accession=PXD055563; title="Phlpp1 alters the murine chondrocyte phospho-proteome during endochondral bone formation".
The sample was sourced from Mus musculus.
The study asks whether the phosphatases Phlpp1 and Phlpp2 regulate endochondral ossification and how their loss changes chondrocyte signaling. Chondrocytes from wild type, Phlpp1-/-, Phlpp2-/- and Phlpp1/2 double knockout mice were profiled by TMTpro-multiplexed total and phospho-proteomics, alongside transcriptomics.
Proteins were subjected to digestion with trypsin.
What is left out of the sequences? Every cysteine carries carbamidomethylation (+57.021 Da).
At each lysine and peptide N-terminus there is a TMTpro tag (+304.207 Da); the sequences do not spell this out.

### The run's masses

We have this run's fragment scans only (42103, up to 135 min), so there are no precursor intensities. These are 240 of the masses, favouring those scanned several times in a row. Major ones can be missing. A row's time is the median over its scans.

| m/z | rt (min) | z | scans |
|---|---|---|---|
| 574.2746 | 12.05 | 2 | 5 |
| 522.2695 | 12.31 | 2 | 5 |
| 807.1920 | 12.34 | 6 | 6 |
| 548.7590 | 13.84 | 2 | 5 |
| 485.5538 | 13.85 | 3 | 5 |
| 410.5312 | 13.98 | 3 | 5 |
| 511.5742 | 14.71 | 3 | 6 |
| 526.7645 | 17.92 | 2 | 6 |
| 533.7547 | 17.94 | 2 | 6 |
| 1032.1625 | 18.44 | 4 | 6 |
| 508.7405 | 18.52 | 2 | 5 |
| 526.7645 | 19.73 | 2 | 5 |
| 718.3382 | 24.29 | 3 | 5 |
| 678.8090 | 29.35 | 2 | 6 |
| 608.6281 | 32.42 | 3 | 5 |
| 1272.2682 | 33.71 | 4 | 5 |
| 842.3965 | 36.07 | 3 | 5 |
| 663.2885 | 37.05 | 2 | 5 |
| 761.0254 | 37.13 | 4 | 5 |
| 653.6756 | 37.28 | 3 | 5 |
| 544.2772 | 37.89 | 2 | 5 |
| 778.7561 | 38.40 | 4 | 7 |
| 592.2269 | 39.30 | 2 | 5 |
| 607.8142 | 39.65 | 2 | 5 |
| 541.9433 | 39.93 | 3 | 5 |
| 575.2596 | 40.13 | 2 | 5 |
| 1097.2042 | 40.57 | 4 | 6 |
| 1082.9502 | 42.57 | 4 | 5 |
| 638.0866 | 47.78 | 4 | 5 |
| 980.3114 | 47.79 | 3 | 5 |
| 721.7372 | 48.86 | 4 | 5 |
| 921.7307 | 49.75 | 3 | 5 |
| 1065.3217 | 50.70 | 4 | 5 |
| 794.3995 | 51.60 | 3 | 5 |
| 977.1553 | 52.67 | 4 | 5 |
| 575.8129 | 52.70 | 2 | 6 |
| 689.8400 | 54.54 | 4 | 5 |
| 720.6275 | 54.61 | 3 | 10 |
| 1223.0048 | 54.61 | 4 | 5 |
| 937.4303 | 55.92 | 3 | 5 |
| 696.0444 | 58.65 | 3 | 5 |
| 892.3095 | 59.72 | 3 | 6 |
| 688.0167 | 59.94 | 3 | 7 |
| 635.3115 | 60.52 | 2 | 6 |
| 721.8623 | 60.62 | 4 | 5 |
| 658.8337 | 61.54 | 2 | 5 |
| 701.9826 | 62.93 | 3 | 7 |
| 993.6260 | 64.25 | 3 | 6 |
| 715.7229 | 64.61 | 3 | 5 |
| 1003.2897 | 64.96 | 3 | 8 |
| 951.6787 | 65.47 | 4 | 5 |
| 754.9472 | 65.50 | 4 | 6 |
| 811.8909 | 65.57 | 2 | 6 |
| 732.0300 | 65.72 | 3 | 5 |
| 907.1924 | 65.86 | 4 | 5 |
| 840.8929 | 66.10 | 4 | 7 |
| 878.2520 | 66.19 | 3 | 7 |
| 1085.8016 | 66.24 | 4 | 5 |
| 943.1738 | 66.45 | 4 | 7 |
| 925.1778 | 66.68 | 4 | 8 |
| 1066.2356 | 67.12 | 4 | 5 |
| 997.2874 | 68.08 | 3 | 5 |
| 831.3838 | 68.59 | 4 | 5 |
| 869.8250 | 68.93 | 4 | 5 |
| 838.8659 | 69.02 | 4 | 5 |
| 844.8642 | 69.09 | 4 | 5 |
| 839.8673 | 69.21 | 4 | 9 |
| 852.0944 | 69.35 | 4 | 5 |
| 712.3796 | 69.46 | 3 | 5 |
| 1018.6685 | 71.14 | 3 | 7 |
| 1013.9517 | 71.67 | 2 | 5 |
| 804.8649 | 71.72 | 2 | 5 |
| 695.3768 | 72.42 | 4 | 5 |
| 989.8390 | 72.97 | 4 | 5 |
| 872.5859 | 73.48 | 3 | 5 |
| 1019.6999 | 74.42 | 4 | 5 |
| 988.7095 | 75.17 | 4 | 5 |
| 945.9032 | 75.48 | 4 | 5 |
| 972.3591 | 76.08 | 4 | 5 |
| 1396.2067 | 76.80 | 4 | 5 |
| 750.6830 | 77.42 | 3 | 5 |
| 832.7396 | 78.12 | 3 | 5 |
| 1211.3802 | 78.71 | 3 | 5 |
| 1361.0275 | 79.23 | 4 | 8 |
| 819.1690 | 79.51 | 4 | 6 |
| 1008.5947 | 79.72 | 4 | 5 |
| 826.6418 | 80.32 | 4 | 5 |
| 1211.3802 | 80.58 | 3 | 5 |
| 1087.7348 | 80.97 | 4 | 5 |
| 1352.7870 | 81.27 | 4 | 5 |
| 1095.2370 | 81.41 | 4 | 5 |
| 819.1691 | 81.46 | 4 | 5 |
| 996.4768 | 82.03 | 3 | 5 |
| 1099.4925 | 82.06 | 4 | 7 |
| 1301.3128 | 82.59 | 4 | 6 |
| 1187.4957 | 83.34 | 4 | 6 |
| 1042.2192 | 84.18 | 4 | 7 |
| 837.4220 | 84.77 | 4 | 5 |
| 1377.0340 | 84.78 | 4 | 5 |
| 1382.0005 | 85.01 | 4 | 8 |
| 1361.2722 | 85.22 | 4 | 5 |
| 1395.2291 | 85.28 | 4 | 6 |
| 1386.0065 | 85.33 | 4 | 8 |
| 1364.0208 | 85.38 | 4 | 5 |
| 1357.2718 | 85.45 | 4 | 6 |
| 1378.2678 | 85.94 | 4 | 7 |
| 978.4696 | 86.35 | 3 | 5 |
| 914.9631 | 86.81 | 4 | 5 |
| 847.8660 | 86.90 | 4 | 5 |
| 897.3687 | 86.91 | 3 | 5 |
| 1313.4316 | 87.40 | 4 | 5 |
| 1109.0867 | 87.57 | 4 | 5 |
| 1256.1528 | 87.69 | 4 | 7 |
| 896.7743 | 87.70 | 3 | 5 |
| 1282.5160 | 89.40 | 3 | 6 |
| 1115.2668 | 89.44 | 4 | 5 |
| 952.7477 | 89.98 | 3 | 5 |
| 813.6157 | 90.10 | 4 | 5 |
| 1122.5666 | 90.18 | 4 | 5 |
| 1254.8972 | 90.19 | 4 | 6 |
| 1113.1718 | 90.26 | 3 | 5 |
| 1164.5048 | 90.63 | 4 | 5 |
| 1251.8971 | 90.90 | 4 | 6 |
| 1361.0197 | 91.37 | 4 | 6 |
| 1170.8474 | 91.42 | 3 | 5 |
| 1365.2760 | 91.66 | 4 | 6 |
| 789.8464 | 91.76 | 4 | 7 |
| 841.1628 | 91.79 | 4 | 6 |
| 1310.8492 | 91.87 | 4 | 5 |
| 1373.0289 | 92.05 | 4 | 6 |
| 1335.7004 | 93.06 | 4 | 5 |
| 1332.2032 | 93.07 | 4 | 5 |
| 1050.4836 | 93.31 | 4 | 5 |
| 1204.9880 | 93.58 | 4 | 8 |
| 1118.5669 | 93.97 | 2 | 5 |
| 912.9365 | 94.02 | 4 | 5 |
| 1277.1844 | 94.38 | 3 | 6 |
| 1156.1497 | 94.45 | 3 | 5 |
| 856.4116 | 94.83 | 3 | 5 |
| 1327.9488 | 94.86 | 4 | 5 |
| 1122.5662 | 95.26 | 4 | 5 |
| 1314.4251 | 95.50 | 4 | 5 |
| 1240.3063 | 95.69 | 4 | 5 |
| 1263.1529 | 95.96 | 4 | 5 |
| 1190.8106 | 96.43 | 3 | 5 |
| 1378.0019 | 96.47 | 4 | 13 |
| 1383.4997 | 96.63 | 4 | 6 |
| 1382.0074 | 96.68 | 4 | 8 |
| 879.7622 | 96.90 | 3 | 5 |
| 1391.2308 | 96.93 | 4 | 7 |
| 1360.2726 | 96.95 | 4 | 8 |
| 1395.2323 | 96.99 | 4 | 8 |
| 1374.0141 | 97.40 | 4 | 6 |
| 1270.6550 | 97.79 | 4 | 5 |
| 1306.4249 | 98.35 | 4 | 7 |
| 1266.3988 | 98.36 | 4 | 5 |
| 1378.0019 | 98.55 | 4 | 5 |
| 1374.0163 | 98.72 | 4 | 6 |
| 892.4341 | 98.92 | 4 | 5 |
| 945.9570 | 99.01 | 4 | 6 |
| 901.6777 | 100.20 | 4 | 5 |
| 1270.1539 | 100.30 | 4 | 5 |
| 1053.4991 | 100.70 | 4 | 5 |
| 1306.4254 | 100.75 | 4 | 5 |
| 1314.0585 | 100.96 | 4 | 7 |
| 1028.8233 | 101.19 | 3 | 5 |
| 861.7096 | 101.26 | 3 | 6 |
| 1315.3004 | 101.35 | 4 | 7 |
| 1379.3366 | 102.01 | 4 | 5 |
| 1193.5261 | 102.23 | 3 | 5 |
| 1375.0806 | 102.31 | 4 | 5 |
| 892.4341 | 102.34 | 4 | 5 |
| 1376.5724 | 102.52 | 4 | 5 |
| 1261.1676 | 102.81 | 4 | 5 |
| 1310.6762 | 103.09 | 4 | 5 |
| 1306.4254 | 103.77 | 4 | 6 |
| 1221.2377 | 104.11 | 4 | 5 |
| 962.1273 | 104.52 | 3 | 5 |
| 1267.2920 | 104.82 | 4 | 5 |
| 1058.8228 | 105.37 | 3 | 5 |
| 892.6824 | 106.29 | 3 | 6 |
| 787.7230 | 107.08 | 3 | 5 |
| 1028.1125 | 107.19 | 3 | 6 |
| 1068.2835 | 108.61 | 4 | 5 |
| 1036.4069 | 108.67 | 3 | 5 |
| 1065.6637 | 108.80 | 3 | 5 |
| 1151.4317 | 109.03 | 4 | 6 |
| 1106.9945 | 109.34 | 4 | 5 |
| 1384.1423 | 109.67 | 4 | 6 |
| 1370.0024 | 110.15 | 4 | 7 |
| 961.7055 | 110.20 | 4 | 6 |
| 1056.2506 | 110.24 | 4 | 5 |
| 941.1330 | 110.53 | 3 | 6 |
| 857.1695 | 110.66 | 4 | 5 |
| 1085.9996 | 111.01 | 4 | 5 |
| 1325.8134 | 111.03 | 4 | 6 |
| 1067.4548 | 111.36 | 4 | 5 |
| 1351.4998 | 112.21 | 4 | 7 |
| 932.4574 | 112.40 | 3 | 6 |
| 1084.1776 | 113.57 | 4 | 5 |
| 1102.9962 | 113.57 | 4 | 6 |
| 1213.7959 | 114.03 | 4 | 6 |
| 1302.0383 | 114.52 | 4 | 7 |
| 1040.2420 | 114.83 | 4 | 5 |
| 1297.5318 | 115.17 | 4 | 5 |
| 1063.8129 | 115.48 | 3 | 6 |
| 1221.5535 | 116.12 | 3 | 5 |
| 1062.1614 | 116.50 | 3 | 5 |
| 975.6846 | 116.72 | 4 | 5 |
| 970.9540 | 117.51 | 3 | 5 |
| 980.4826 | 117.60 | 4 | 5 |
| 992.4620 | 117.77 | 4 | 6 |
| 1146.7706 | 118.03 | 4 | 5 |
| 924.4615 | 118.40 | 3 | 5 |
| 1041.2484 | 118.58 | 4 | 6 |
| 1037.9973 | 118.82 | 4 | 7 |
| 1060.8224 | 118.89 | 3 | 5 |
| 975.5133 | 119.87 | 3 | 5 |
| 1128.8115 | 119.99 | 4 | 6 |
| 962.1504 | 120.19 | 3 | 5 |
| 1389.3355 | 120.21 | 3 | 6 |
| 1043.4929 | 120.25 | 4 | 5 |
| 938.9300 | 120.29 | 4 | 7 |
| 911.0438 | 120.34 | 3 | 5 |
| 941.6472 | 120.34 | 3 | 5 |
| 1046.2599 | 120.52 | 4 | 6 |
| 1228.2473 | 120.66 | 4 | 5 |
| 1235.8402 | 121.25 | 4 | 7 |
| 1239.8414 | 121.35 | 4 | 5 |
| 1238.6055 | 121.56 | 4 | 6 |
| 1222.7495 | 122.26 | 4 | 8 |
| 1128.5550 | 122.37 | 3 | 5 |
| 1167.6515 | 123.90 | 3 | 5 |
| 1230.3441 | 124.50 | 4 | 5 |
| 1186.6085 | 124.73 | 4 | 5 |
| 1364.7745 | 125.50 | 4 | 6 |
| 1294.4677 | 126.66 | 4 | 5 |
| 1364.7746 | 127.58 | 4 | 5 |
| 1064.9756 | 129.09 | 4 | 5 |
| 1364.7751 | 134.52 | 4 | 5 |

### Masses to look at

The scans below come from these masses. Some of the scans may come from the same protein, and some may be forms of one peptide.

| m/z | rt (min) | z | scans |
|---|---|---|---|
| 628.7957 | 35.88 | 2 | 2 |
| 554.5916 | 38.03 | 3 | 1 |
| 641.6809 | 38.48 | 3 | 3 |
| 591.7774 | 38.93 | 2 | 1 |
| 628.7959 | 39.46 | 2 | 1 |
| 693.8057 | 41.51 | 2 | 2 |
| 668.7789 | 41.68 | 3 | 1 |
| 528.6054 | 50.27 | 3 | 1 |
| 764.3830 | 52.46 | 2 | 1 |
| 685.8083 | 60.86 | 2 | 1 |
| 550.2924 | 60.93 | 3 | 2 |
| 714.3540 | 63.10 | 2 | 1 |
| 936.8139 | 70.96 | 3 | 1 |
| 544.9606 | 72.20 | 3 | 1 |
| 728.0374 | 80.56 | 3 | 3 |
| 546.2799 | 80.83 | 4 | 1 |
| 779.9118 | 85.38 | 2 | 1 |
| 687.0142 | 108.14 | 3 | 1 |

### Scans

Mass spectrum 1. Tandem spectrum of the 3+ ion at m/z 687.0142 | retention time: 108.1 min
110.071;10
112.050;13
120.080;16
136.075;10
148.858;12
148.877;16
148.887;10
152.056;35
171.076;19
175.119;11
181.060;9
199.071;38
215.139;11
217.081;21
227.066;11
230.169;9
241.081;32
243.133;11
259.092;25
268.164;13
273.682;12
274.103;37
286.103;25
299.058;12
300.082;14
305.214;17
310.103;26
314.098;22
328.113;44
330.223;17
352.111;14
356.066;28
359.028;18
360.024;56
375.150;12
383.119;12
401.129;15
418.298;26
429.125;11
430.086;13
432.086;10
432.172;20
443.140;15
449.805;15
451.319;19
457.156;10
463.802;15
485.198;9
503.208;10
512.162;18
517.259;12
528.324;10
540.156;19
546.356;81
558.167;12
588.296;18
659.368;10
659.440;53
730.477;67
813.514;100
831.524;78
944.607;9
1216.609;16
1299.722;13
Best hit: LQLATLEAGSVAAGTGS[Phospho]E
Estimated probability: 0.98
Peak identities:
mz,ion
418.298,b1
546.356,b2
659.440,b3
730.477,b4
831.524,b5
944.607,b6
217.081,y2-H3PO4
274.103,y3-H3PO4
375.150,y4-H3PO4
432.172,y5-H3PO4
503.208,y6-H3PO4
813.514,b5-H2O
305.214,whole tag

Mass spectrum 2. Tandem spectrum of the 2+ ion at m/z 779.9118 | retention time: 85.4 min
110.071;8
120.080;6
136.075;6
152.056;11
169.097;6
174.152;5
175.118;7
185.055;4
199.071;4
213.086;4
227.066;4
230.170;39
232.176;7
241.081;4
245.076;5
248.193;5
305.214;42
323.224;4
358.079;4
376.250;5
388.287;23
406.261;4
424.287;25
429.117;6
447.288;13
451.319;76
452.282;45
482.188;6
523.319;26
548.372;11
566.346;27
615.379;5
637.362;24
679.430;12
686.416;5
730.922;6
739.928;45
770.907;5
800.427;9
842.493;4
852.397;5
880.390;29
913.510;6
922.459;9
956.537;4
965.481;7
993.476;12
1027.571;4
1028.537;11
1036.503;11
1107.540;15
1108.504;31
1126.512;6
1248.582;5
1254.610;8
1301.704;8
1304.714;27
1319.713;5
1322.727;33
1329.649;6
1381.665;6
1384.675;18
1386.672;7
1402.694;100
Best hit: FANY[Phospho]IDK
Estimated probability: 0.99
Peak identities:
mz,ion
451.319,y1
566.346,y2
679.430,y3
922.459,y4
1036.503,y5
1107.540,y6
452.282,b1
523.319,b2
637.362,b3
880.390,b4
993.476,b5
1108.504,b6
424.287,a1
852.397,a4
965.481,a5
730.922,p-H3PO4++
770.907,p-H2O++
429.117,internal-ANY[Phospho]
120.080,imm. F
136.075,imm. Y
305.214,whole tag

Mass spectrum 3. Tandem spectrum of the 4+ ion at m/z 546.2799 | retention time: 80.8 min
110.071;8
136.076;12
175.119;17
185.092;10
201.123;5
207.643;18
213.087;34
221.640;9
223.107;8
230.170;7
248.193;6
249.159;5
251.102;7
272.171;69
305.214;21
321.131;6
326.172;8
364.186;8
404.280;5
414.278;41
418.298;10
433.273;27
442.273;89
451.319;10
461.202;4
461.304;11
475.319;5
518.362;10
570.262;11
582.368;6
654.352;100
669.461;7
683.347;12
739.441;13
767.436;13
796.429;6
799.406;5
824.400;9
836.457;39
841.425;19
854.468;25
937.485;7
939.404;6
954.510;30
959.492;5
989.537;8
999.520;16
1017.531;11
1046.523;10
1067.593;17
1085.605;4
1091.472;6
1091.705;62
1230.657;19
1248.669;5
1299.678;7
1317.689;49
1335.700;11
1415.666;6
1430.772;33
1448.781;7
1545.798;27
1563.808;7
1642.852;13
Best hit: HPDISYILGTEGRS[Phospho]PR
Estimated probability: 0.95
Peak identities:
mz,ion
175.119,y1
272.171,y2
939.404,y8
1415.666,y12
442.273,b1
221.640,b1++
654.352,b3
767.436,b4
854.468,b5
1017.531,b6
841.425,y8-H3PO4
461.202,y8-H2O++
954.510,y9-H3PO4
1067.593,y10-H3PO4
1230.657,y11-H3PO4
1317.689,y12-H3PO4
1430.772,y13-H3PO4
1545.798,y14-H3PO4
1642.852,y15-H3PO4
836.457,b5-H2O
999.520,b6-H2O
414.278,a1
739.441,a4
989.537,a6
185.092,internal-PD-CO
201.123,internal-IS
213.087,internal-PD
223.107,internal-SY-CO
251.102,internal-SY
326.172,internal-PDI
364.186,internal-ISY
110.071,imm. H
136.076,imm. Y
305.214,whole tag

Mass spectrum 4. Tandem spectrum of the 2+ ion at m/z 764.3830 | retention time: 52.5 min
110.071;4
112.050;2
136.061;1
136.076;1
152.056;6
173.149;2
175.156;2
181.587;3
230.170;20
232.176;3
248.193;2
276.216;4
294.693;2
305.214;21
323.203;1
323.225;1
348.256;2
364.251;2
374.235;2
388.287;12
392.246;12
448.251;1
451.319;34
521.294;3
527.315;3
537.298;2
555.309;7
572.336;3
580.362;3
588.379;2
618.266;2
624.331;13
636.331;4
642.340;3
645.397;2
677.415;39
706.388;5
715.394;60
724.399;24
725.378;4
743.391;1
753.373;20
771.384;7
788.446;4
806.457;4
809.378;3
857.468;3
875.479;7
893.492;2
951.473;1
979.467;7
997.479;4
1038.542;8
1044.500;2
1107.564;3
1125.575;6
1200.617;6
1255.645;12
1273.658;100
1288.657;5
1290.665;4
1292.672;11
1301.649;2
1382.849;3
Best hit: SYS[Phospho]EPEK
Estimated probability: 0.99
Peak identities:
mz,ion
451.319,y1
580.362,y2
677.415,y3
806.457,y4
392.246,b1
555.309,b2
788.446,y4-H2O
875.479,y5-H3PO4
1038.542,y6-H3PO4
537.298,b2-H2O
624.331,b3-H3PO4
753.373,b4-H3PO4
979.467,b6-H3PO4
364.251,a1
527.315,a2
715.394,p-H3PO4++
136.076,imm. Y
305.214,whole tag

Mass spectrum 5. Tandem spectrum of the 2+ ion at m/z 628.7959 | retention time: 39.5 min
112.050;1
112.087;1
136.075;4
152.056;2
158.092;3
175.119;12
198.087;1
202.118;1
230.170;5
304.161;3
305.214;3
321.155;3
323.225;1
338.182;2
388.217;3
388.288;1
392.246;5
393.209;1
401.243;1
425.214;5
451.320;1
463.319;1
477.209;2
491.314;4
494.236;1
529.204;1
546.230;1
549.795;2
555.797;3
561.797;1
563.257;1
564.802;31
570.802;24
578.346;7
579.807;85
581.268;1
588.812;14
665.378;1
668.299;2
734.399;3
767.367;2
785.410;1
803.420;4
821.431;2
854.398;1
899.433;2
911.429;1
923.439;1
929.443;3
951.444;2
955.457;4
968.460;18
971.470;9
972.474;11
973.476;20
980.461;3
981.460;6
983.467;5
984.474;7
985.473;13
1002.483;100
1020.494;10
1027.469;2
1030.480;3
Best hit: SVSSS[Phospho]SYR
Estimated probability: 0.95
Peak identities:
mz,ion
175.119,y1
338.182,y2
425.214,y3
392.246,b1
491.314,b2
578.346,b3
665.378,b4
158.092,y1-NH3
321.155,y2-NH3
494.236,y4-H3PO4
581.268,y5-H3PO4
668.299,y6-H3PO4
767.367,y7-H3PO4
734.399,b5-H3PO4
821.431,b6-H3PO4
463.319,a2
579.807,p-H3PO4++
112.087,imm. R-NH3
136.075,imm. Y
305.214,whole tag

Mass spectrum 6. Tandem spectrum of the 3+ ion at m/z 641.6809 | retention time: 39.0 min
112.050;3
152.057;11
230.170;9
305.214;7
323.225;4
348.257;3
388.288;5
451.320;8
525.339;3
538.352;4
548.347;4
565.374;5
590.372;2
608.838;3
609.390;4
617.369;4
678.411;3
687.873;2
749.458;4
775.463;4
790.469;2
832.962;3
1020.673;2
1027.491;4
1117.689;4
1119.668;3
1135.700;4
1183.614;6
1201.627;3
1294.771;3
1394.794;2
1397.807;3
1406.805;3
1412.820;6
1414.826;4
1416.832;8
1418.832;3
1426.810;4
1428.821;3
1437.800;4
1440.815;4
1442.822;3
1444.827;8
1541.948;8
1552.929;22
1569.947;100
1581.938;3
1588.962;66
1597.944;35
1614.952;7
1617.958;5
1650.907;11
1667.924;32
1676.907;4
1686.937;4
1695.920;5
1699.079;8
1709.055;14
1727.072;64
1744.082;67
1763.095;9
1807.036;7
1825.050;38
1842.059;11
Best hit: SRS[Phospho]KS[Phospho]ASK
Estimated probability: 0.80
Competing matches: S[Phospho]RSKS[Phospho]ASK 0.05
The peaks do not settle the modification site.
Peak identities (best match):
mz,ion
451.320,y1
538.352,y2
609.390,y3
548.347,b2
678.411,y4-H3PO4
617.369,b3-H3PO4
525.339,b4-H3PO4++
608.838,b5-H3PO4++
687.873,b7-H3PO4++
305.214,whole tag

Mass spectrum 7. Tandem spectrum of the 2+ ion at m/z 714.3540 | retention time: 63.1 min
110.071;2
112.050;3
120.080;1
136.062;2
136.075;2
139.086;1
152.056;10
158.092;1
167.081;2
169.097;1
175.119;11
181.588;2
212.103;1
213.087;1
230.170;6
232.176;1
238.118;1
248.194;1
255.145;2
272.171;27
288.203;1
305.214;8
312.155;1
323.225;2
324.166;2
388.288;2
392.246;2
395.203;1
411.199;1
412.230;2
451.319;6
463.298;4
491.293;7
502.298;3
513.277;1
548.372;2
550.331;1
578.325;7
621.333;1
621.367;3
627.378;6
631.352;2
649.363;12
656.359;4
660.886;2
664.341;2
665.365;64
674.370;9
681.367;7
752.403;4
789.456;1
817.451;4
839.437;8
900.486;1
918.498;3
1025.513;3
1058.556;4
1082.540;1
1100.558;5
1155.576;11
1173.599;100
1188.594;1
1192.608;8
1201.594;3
Best hit: WSAPATAS[Phospho]PR
Estimated probability: 0.99
Peak identities:
mz,ion
175.119,y1
272.171,y2
491.293,b1
578.325,b2
649.363,b3
817.451,b5
918.498,b6
158.092,y1-NH3
255.145,y2-NH3
412.230,y4-H3PO4
513.277,y5-H3PO4
681.367,y7-H3PO4
752.403,y8-H3PO4
839.437,y9-H3PO4
631.352,b3-H2O
900.486,b6-H2O
1058.556,b8-H3PO4
463.298,a1
550.331,a2
621.367,a3
789.456,a5
665.365,p-H3PO4++
169.097,internal-AP
305.214,whole tag

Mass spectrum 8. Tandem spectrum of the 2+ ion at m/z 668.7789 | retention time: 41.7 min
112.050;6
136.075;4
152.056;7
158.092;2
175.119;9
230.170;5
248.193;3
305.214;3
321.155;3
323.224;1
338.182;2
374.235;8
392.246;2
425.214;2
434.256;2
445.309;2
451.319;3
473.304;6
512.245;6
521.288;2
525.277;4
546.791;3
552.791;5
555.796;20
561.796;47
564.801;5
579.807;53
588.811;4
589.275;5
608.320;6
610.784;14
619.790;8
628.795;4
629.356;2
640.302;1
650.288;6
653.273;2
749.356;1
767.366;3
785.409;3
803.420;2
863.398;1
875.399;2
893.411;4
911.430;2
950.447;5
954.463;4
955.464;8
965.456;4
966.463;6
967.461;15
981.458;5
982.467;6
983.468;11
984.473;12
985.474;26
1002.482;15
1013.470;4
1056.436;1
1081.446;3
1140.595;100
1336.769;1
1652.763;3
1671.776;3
Against scan 5, the neutral mass is about 79.97 Da heavier. Shared peaks include scan 5's y1, y2 and y3.
Best hit: S[Phospho]VS[Phospho]SSSYR
Estimated probability: 0.65
Competing matches: S[Phospho]VSS[Phospho]SSYR 0.20
The peaks do not settle the modification site.
Peak identities (best match):
mz,ion
175.119,y1
338.182,y2
425.214,y3
512.245,y4
158.092,y1-NH3
321.155,y2-NH3
767.366,y7-H3PO4
473.304,b2-H3PO4
640.302,b3-H3PO4
619.790,p-H3PO4++
136.075,imm. Y
305.214,whole tag

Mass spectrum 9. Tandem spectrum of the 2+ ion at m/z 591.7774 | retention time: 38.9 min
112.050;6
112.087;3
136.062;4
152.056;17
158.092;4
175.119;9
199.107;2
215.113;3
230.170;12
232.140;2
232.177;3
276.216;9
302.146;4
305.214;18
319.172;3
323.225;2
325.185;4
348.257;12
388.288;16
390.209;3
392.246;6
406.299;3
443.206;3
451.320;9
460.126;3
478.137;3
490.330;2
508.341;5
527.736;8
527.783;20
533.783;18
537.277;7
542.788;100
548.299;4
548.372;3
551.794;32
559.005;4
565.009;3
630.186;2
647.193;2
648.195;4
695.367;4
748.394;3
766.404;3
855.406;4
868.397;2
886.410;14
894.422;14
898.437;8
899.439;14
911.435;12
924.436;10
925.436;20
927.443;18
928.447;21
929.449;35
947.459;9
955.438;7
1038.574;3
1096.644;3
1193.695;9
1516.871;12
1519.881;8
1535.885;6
Best hit: SSS[Phospho]FASGR
Estimated probability: 0.65
Competing matches: SS[Phospho]SFASGR 0.30
The peaks do not settle the modification site.
Peak identities (best match):
mz,ion
175.119,y1
232.140,y2
319.172,y3
390.209,y4
537.277,y5
392.246,b1
158.092,y1-NH3
215.113,y2-NH3
302.146,y3-NH3
548.299,b3-H3PO4
695.367,b4-H3PO4
766.404,b5-H3PO4
542.788,p-H3PO4++
112.087,imm. R-NH3
305.214,whole tag

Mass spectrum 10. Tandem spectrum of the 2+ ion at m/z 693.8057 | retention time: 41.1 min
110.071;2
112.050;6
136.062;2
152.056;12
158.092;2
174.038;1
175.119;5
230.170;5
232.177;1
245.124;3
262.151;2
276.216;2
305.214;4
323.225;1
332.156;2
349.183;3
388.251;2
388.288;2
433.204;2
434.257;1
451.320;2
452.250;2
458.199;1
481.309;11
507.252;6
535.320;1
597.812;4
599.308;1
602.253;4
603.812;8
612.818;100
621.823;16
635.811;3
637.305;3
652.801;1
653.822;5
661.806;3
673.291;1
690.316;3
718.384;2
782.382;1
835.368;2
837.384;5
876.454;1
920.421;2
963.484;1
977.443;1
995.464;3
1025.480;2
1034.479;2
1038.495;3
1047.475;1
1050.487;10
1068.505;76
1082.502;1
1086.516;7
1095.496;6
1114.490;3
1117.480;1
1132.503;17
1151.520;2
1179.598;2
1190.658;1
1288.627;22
Best hit: M[Oxidation]FGGS[Phospho]GTSSR
Estimated probability: 0.90
Peak identities:
mz,ion
175.119,y1
262.151,y2
349.183,y3
507.252,y5
452.250,b1
158.092,y1-NH3
245.124,y2-NH3
332.156,y3-NH3
433.204,y4-NH3
690.316,y8-H3PO4
837.384,y9-H3PO4
535.320,b2-CH4SO
782.382,b5-H3PO4
661.806,p-CH4SO++
305.214,whole tag

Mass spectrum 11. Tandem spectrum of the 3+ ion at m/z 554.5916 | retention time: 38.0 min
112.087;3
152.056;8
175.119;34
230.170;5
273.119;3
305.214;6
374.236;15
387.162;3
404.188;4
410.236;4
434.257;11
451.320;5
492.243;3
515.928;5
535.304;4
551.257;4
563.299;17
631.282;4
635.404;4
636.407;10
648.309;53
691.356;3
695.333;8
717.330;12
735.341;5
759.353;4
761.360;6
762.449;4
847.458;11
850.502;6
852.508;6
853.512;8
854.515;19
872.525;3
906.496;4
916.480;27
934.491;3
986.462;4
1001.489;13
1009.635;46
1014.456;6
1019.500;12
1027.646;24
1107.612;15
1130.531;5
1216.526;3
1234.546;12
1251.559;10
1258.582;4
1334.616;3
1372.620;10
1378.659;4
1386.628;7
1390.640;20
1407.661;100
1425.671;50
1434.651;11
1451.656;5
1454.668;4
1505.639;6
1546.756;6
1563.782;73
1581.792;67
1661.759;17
Best hit: EEQRS[Phospho]PFNDR
Estimated probability: 0.99
Peak identities:
mz,ion
175.119,y1
404.188,y3
551.257,y4
648.309,y5
434.257,b1
563.299,b2
691.356,b3
847.458,b4
1014.456,b5
1258.582,b7
1372.620,b8
273.119,y2-NH3
387.162,y3-NH3
631.282,y5-NH3
717.330,y6-H3PO4
1001.489,y8-H3PO4
1130.531,y9-H3PO4
916.480,b5-H3PO4
695.333,b9-H3PO4++
535.304,a2
986.462,a5
1661.759,p
112.087,imm. R-NH3
305.214,whole tag

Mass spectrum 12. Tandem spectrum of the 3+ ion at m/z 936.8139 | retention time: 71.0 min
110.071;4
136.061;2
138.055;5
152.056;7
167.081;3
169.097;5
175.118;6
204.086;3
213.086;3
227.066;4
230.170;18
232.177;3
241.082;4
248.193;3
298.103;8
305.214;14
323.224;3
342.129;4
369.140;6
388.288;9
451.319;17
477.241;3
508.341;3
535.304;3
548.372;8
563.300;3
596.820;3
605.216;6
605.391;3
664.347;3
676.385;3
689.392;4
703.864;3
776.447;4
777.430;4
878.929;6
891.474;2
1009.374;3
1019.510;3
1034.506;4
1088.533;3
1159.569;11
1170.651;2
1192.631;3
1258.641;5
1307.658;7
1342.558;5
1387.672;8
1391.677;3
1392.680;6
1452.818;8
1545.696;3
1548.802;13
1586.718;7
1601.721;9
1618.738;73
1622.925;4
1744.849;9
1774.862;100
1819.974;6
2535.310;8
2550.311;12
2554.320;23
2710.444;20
Best hit: TEELNKEVAS[Phospho]NSELVQSSR
Estimated probability: 0.85
Competing matches: TEELNKEVASNS[Phospho]ELVQSSR 0.05
The peaks do not settle the modification site.
Peak identities (best match):
mz,ion
175.118,y1
477.241,y4
689.392,y6
1019.510,y9
535.304,b2
664.347,b3
777.430,b4
891.474,b5
1452.818,b7
776.447,b8++
1622.925,b9
1088.533,y10-H3PO4
1159.569,y11-H3PO4
1258.641,y12-H3PO4
1387.672,y13-H3PO4
1819.974,y14-H3PO4
305.214,whole tag

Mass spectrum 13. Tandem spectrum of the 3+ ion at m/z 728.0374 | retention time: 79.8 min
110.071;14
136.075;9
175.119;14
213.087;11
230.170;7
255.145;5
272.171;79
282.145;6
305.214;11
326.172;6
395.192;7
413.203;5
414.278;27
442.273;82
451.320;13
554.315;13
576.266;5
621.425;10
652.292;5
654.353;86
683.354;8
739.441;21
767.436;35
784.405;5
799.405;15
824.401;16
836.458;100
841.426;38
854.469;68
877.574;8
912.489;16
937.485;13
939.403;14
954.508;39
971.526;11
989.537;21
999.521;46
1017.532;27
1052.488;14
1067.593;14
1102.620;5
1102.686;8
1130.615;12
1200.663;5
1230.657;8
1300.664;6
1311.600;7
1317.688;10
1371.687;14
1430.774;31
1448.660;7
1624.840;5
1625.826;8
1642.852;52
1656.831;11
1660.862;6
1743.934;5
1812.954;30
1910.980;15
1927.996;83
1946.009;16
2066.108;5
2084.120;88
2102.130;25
The same neutral mass as scan 3, in a different charge state. Shared peaks include that scan's b1, b3, b4, b5, b6, y1, y2 and y8.
Best hit: HPDISYILGTEGRS[Phospho]PR
Estimated probability: 0.99
Peak identities:
mz,ion
175.119,y1
272.171,y2
652.292,y5
939.403,y8
1052.488,y9
442.273,b1
654.353,b3
767.436,b4
854.469,b5
1017.532,b6
1130.615,b7
1743.934,b13
255.145,y2-NH3
554.315,y5-H3PO4
683.354,y6-H3PO4
784.405,y7-H3PO4
841.426,y8-H3PO4
954.508,y9-H3PO4
1067.593,y10-H3PO4
1230.657,y11-H3PO4
1311.600,y11-NH3
1317.688,y12-H3PO4
1430.774,y13-H3PO4
1642.852,y15-H3PO4
836.458,b5-H2O
999.521,b6-H2O
1812.954,b14-H3PO4
414.278,a1
739.441,a4
989.537,a6
1102.620,a7
213.087,internal-PD
326.172,internal-PDI
413.203,internal-PDIS
576.266,internal-PDISY
110.071,imm. H
136.075,imm. Y
305.214,whole tag

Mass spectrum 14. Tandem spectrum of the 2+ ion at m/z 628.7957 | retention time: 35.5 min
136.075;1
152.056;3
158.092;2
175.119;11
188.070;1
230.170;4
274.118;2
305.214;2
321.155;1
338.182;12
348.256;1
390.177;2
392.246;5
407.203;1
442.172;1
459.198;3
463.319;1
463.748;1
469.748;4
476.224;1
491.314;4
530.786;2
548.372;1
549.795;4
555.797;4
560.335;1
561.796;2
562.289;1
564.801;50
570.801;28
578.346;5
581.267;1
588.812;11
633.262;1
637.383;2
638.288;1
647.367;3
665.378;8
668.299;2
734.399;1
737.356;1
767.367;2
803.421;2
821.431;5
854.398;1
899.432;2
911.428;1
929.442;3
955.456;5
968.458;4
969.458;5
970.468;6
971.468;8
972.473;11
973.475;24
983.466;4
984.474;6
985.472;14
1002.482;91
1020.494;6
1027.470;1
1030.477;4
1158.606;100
The same precursor as scan 5, but 4 min earlier. A modification may sit on another residue here, which would move the fragments between the two sites. Shared peaks include that scan's b1, b2, b3, b4, y1 and y2.
Best hit: SVSSSS[Phospho]YR
Estimated probability: 0.75
Competing matches: SVSSS[Phospho]SYR 0.10
The peaks do not settle the modification site.
Peak identities (best match):
mz,ion
175.119,y1
338.182,y2
392.246,b1
491.314,b2
578.346,b3
665.378,b4
158.092,y1-NH3
321.155,y2-NH3
407.203,y3-H3PO4
581.267,y5-H3PO4
668.299,y6-H3PO4
767.367,y7-H3PO4
560.335,b3-H2O
647.367,b4-H2O
734.399,b5-H2O
821.431,b6-H3PO4
463.319,a2
637.383,a4
136.075,imm. Y
305.214,whole tag

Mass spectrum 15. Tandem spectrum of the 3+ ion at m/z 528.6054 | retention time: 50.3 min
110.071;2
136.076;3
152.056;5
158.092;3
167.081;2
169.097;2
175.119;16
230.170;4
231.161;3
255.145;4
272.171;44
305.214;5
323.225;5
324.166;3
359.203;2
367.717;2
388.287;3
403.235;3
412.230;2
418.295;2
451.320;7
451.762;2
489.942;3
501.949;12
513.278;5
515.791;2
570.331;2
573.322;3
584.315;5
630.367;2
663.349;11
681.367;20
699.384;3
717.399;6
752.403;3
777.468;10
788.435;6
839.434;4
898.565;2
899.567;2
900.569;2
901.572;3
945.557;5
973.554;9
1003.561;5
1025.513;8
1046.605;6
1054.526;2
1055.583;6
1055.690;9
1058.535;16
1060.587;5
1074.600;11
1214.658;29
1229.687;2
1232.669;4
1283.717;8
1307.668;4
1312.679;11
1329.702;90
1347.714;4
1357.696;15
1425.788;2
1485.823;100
Compared with scan 7, this peptide measures about 156.10 Da heavier. Recurring here: scan 7's y1 and y2. Moved by the same mass: that scan's b5 to 973.554 (b6 here), b6 to 1074.600 (b7 here).
Best hit: RWSAPATAS[Phospho]PR
Estimated probability: 0.99
Peak identities:
mz,ion
175.119,y1
272.171,y2
231.161,b1++
367.717,b3++
403.235,b4++
451.762,b5++
973.554,b6
1074.600,b7
573.322,b8++
158.092,y1-NH3
255.145,y2-NH3
412.230,y4-H3PO4
513.278,y5-H3PO4
584.315,y6-H3PO4
681.367,y7-H3PO4
752.403,y8-H3PO4
839.434,y9-H3PO4
1025.513,y10-H3PO4
630.367,b2-NH3
717.399,b3-NH3
359.203,b3-NH3++
788.435,b4-NH3
1214.658,b9-H3PO4
945.557,a6
1046.605,a7
305.214,whole tag

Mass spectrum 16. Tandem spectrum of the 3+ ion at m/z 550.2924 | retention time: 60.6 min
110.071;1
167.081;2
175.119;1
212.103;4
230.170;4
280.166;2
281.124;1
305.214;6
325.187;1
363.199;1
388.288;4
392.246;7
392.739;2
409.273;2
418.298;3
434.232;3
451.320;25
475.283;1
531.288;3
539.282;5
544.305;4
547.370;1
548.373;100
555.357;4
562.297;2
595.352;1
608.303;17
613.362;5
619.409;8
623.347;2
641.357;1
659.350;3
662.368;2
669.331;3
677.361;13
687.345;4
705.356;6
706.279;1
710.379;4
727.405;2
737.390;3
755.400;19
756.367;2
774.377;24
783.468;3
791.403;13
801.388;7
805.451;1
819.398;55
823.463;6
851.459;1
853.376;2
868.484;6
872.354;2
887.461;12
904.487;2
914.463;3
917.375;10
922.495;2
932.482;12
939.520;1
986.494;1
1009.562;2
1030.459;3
Best hit: SM[Oxidation]S[Phospho]PNLAPK
Estimated probability: 0.99
Peak identities:
mz,ion
451.320,y1
548.373,y2
619.409,y3
392.246,b1
539.282,b2
706.279,b3
917.375,b5
1030.459,b6
475.283,b2-CH4SO
608.303,b3-H3PO4
705.356,b4-H3PO4
819.398,b5-H3PO4
853.376,b5-CH4SO
932.482,b6-H3PO4
212.103,internal-PN
325.187,internal-PNL
305.214,whole tag

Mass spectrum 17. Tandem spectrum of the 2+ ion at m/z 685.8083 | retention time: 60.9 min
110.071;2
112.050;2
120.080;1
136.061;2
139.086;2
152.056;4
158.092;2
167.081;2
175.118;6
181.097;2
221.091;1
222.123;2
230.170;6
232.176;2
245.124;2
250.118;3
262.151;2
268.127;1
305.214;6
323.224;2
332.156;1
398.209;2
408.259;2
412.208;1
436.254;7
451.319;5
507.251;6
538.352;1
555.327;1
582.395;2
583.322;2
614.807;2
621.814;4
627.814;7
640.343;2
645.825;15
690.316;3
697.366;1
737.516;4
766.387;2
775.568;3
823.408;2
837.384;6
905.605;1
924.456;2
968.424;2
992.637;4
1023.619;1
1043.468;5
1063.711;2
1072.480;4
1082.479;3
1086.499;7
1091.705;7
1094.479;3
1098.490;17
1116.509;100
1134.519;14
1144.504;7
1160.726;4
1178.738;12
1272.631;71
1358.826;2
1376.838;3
Compared with scan 10, this peptide measures about 15.99 Da lighter. Recurring here: scan 10's y1, y2 and y5. Moved by the same mass: that scan's b1 to 436.254.
Best hit: MFGGS[Phospho]GTSSR
Estimated probability: 0.90
Peak identities:
mz,ion
175.118,y1
262.151,y2
507.251,y5
436.254,b1
583.322,b2
640.343,b3
697.366,b4
158.092,y1-NH3
245.124,y2-NH3
332.156,y3-NH3
690.316,y8-H3PO4
837.384,y9-H3PO4
766.387,b5-H3PO4
823.408,b6-H3PO4
924.456,b7-H3PO4
408.259,a1
555.327,a2
120.080,imm. F
305.214,whole tag

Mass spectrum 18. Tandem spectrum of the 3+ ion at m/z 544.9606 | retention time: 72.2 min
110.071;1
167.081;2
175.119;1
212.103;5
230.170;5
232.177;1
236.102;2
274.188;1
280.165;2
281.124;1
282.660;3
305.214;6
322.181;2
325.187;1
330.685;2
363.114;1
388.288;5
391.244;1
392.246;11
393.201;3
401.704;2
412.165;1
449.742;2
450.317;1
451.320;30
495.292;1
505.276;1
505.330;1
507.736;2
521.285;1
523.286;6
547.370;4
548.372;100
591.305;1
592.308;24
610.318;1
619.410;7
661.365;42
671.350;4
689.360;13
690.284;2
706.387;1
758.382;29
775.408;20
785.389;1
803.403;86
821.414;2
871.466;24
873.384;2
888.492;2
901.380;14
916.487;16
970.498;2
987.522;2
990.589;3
Compared with scan 16, this peptide measures about 16.00 Da lighter. Shared peaks include scan 16's b1, y1, y2 and y3. Moved by the same mass: that scan's b2 to 523.286, b3 to 690.284, b5 to 901.380.
Best hit: SMS[Phospho]PNLAPK
Estimated probability: 0.99
Peak identities:
mz,ion
451.320,y1
548.372,y2
619.410,y3
392.246,b1
523.286,b2
690.284,b3
901.380,b5
505.276,b2-H2O
592.308,b3-H3PO4
689.360,b4-H3PO4
803.403,b5-H3PO4
916.487,b6-H3PO4
987.522,b7-H3PO4
495.292,a2
873.384,a5
212.103,internal-PN
325.187,internal-PNL
305.214,whole tag

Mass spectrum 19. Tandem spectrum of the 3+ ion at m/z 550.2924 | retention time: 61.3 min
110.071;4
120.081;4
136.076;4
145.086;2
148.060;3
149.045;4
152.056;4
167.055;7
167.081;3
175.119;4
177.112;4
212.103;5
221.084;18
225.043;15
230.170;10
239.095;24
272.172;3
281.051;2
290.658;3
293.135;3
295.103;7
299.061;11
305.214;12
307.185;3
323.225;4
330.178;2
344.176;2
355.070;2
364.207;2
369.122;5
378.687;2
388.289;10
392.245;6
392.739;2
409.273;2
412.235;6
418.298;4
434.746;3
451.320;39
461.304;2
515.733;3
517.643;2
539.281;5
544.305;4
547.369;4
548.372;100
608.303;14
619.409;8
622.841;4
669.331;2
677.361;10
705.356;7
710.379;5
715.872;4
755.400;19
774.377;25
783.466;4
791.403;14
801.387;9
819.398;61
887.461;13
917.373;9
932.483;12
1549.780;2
The same precursor as scan 16. The peaks in common include scan 16's b1, b2, b5, y1, y2 and y3.
Best hit: SM[Oxidation]S[Phospho]PNLAPK
Estimated probability: 0.99
Peak identities:
mz,ion
451.320,y1
548.372,y2
619.409,y3
392.245,b1
539.281,b2
917.373,b5
608.303,b3-H3PO4
705.356,b4-H3PO4
819.398,b5-H3PO4
932.483,b6-H3PO4
212.103,internal-PN
305.214,whole tag

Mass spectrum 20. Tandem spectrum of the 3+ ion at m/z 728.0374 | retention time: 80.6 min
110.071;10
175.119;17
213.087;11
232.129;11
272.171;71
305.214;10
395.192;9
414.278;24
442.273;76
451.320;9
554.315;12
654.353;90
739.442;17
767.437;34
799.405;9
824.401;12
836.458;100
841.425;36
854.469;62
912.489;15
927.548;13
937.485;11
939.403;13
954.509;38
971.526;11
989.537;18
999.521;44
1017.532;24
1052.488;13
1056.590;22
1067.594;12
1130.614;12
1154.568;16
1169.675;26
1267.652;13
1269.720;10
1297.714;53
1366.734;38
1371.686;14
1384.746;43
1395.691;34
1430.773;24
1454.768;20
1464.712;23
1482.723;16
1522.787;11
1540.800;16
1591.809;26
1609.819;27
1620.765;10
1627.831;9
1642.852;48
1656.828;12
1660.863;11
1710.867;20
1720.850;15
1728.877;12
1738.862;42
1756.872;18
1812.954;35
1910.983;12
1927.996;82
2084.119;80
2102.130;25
Same precursor as scan 13. Shared peaks include that scan's b4, b5, b6, b7, y1, y2, y8 and y9.
Best hit: HPDISYILGTEGRS[Phospho]PR
Estimated probability: 0.99
Peak identities:
mz,ion
175.119,y1
272.171,y2
939.403,y8
1052.488,y9
442.273,b1
654.353,b3
767.437,b4
854.469,b5
1017.532,b6
1130.614,b7
554.315,y5-H3PO4
841.425,y8-H3PO4
954.509,y9-H3PO4
1067.594,y10-H3PO4
1430.773,y13-H3PO4
1642.852,y15-H3PO4
836.458,b5-H2O
999.521,b6-H2O
1812.954,b14-H3PO4
414.278,a1
739.442,a4
989.537,a6
213.087,internal-PD
110.071,imm. H
305.214,whole tag

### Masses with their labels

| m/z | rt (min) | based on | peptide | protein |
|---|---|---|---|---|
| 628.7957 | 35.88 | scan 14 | SVSSSS[Phospho]YR (site uncertain) | Vim |
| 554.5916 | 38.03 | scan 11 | EEQRS[Phospho]PFNDR | Pcf11 |
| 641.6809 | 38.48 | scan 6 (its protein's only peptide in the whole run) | SRS[Phospho]KS[Phospho]ASK (site uncertain) | Srsf4 (rests on one peptide) |
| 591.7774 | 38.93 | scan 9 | SSS[Phospho]FASGR (site uncertain) | Shroom3 |
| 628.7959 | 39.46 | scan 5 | SVSSS[Phospho]SYR | Vim |
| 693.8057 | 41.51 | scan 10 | M[Oxidation]FGGS[Phospho]GTSSR | Vim |
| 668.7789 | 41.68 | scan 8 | S[Phospho]VS[Phospho]SSSYR (site uncertain) | Vim |
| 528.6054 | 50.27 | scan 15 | RWSAPATAS[Phospho]PR | Tmem238 |
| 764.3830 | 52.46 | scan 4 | SYS[Phospho]EPEK | Shroom3 (or a close relative) |
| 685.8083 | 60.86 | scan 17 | MFGGS[Phospho]GTSSR | Vim |
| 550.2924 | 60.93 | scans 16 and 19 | SM[Oxidation]S[Phospho]PNLAPK | Pcf11 |
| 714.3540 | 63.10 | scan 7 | WSAPATAS[Phospho]PR | Tmem238 |
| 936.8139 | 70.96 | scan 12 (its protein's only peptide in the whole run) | TEELNKEVAS[Phospho]NSELVQSSR (site uncertain) | KRT16 of Homo sapiens (or a close relative), a contaminant (rests on one peptide) |
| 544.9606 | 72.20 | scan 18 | SMS[Phospho]PNLAPK | Pcf11 |
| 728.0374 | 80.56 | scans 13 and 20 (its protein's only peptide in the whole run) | HPDISYILGTEGRS[Phospho]PR | Nup107 (rests on one peptide) |
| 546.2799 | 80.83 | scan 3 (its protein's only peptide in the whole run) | HPDISYILGTEGRS[Phospho]PR | Nup107 (rests on one peptide) |
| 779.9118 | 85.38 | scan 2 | FANY[Phospho]IDK | Vim |
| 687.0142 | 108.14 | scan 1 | LQLATLEAGSVAAGTGS[Phospho]E | Tmem238 |

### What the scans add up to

- Scans 1, 7 and 15: 3 peptides of Transmembrane protein 238 (Tmem238, A9JSM3). These scans cover residues 122-132 and 159-176 of its 176 residues.
- Scans 2, 5, 8, 10, 14 and 17: 3 peptides of Vimentin (Vim, P20152). These scans cover residues 5-12, 14-23 and 114-120 of its 466 residues.
- Scans 4 and 9: 2 peptides of Protein Shroom3 (Shroom3, Q9QXN0). These scans cover residues 1012-1018 and 1160-1167 of its 1986 residues. 1 of the peptides could also come from a close relative.
- Scans 11, 16, 18 and 19: 2 peptides of Pre-mRNA cleavage complex 2 protein Pcf11 (Pcf11, G3X9Z4). These scans cover residues 510-518 and 701-710 of its 1553 residues.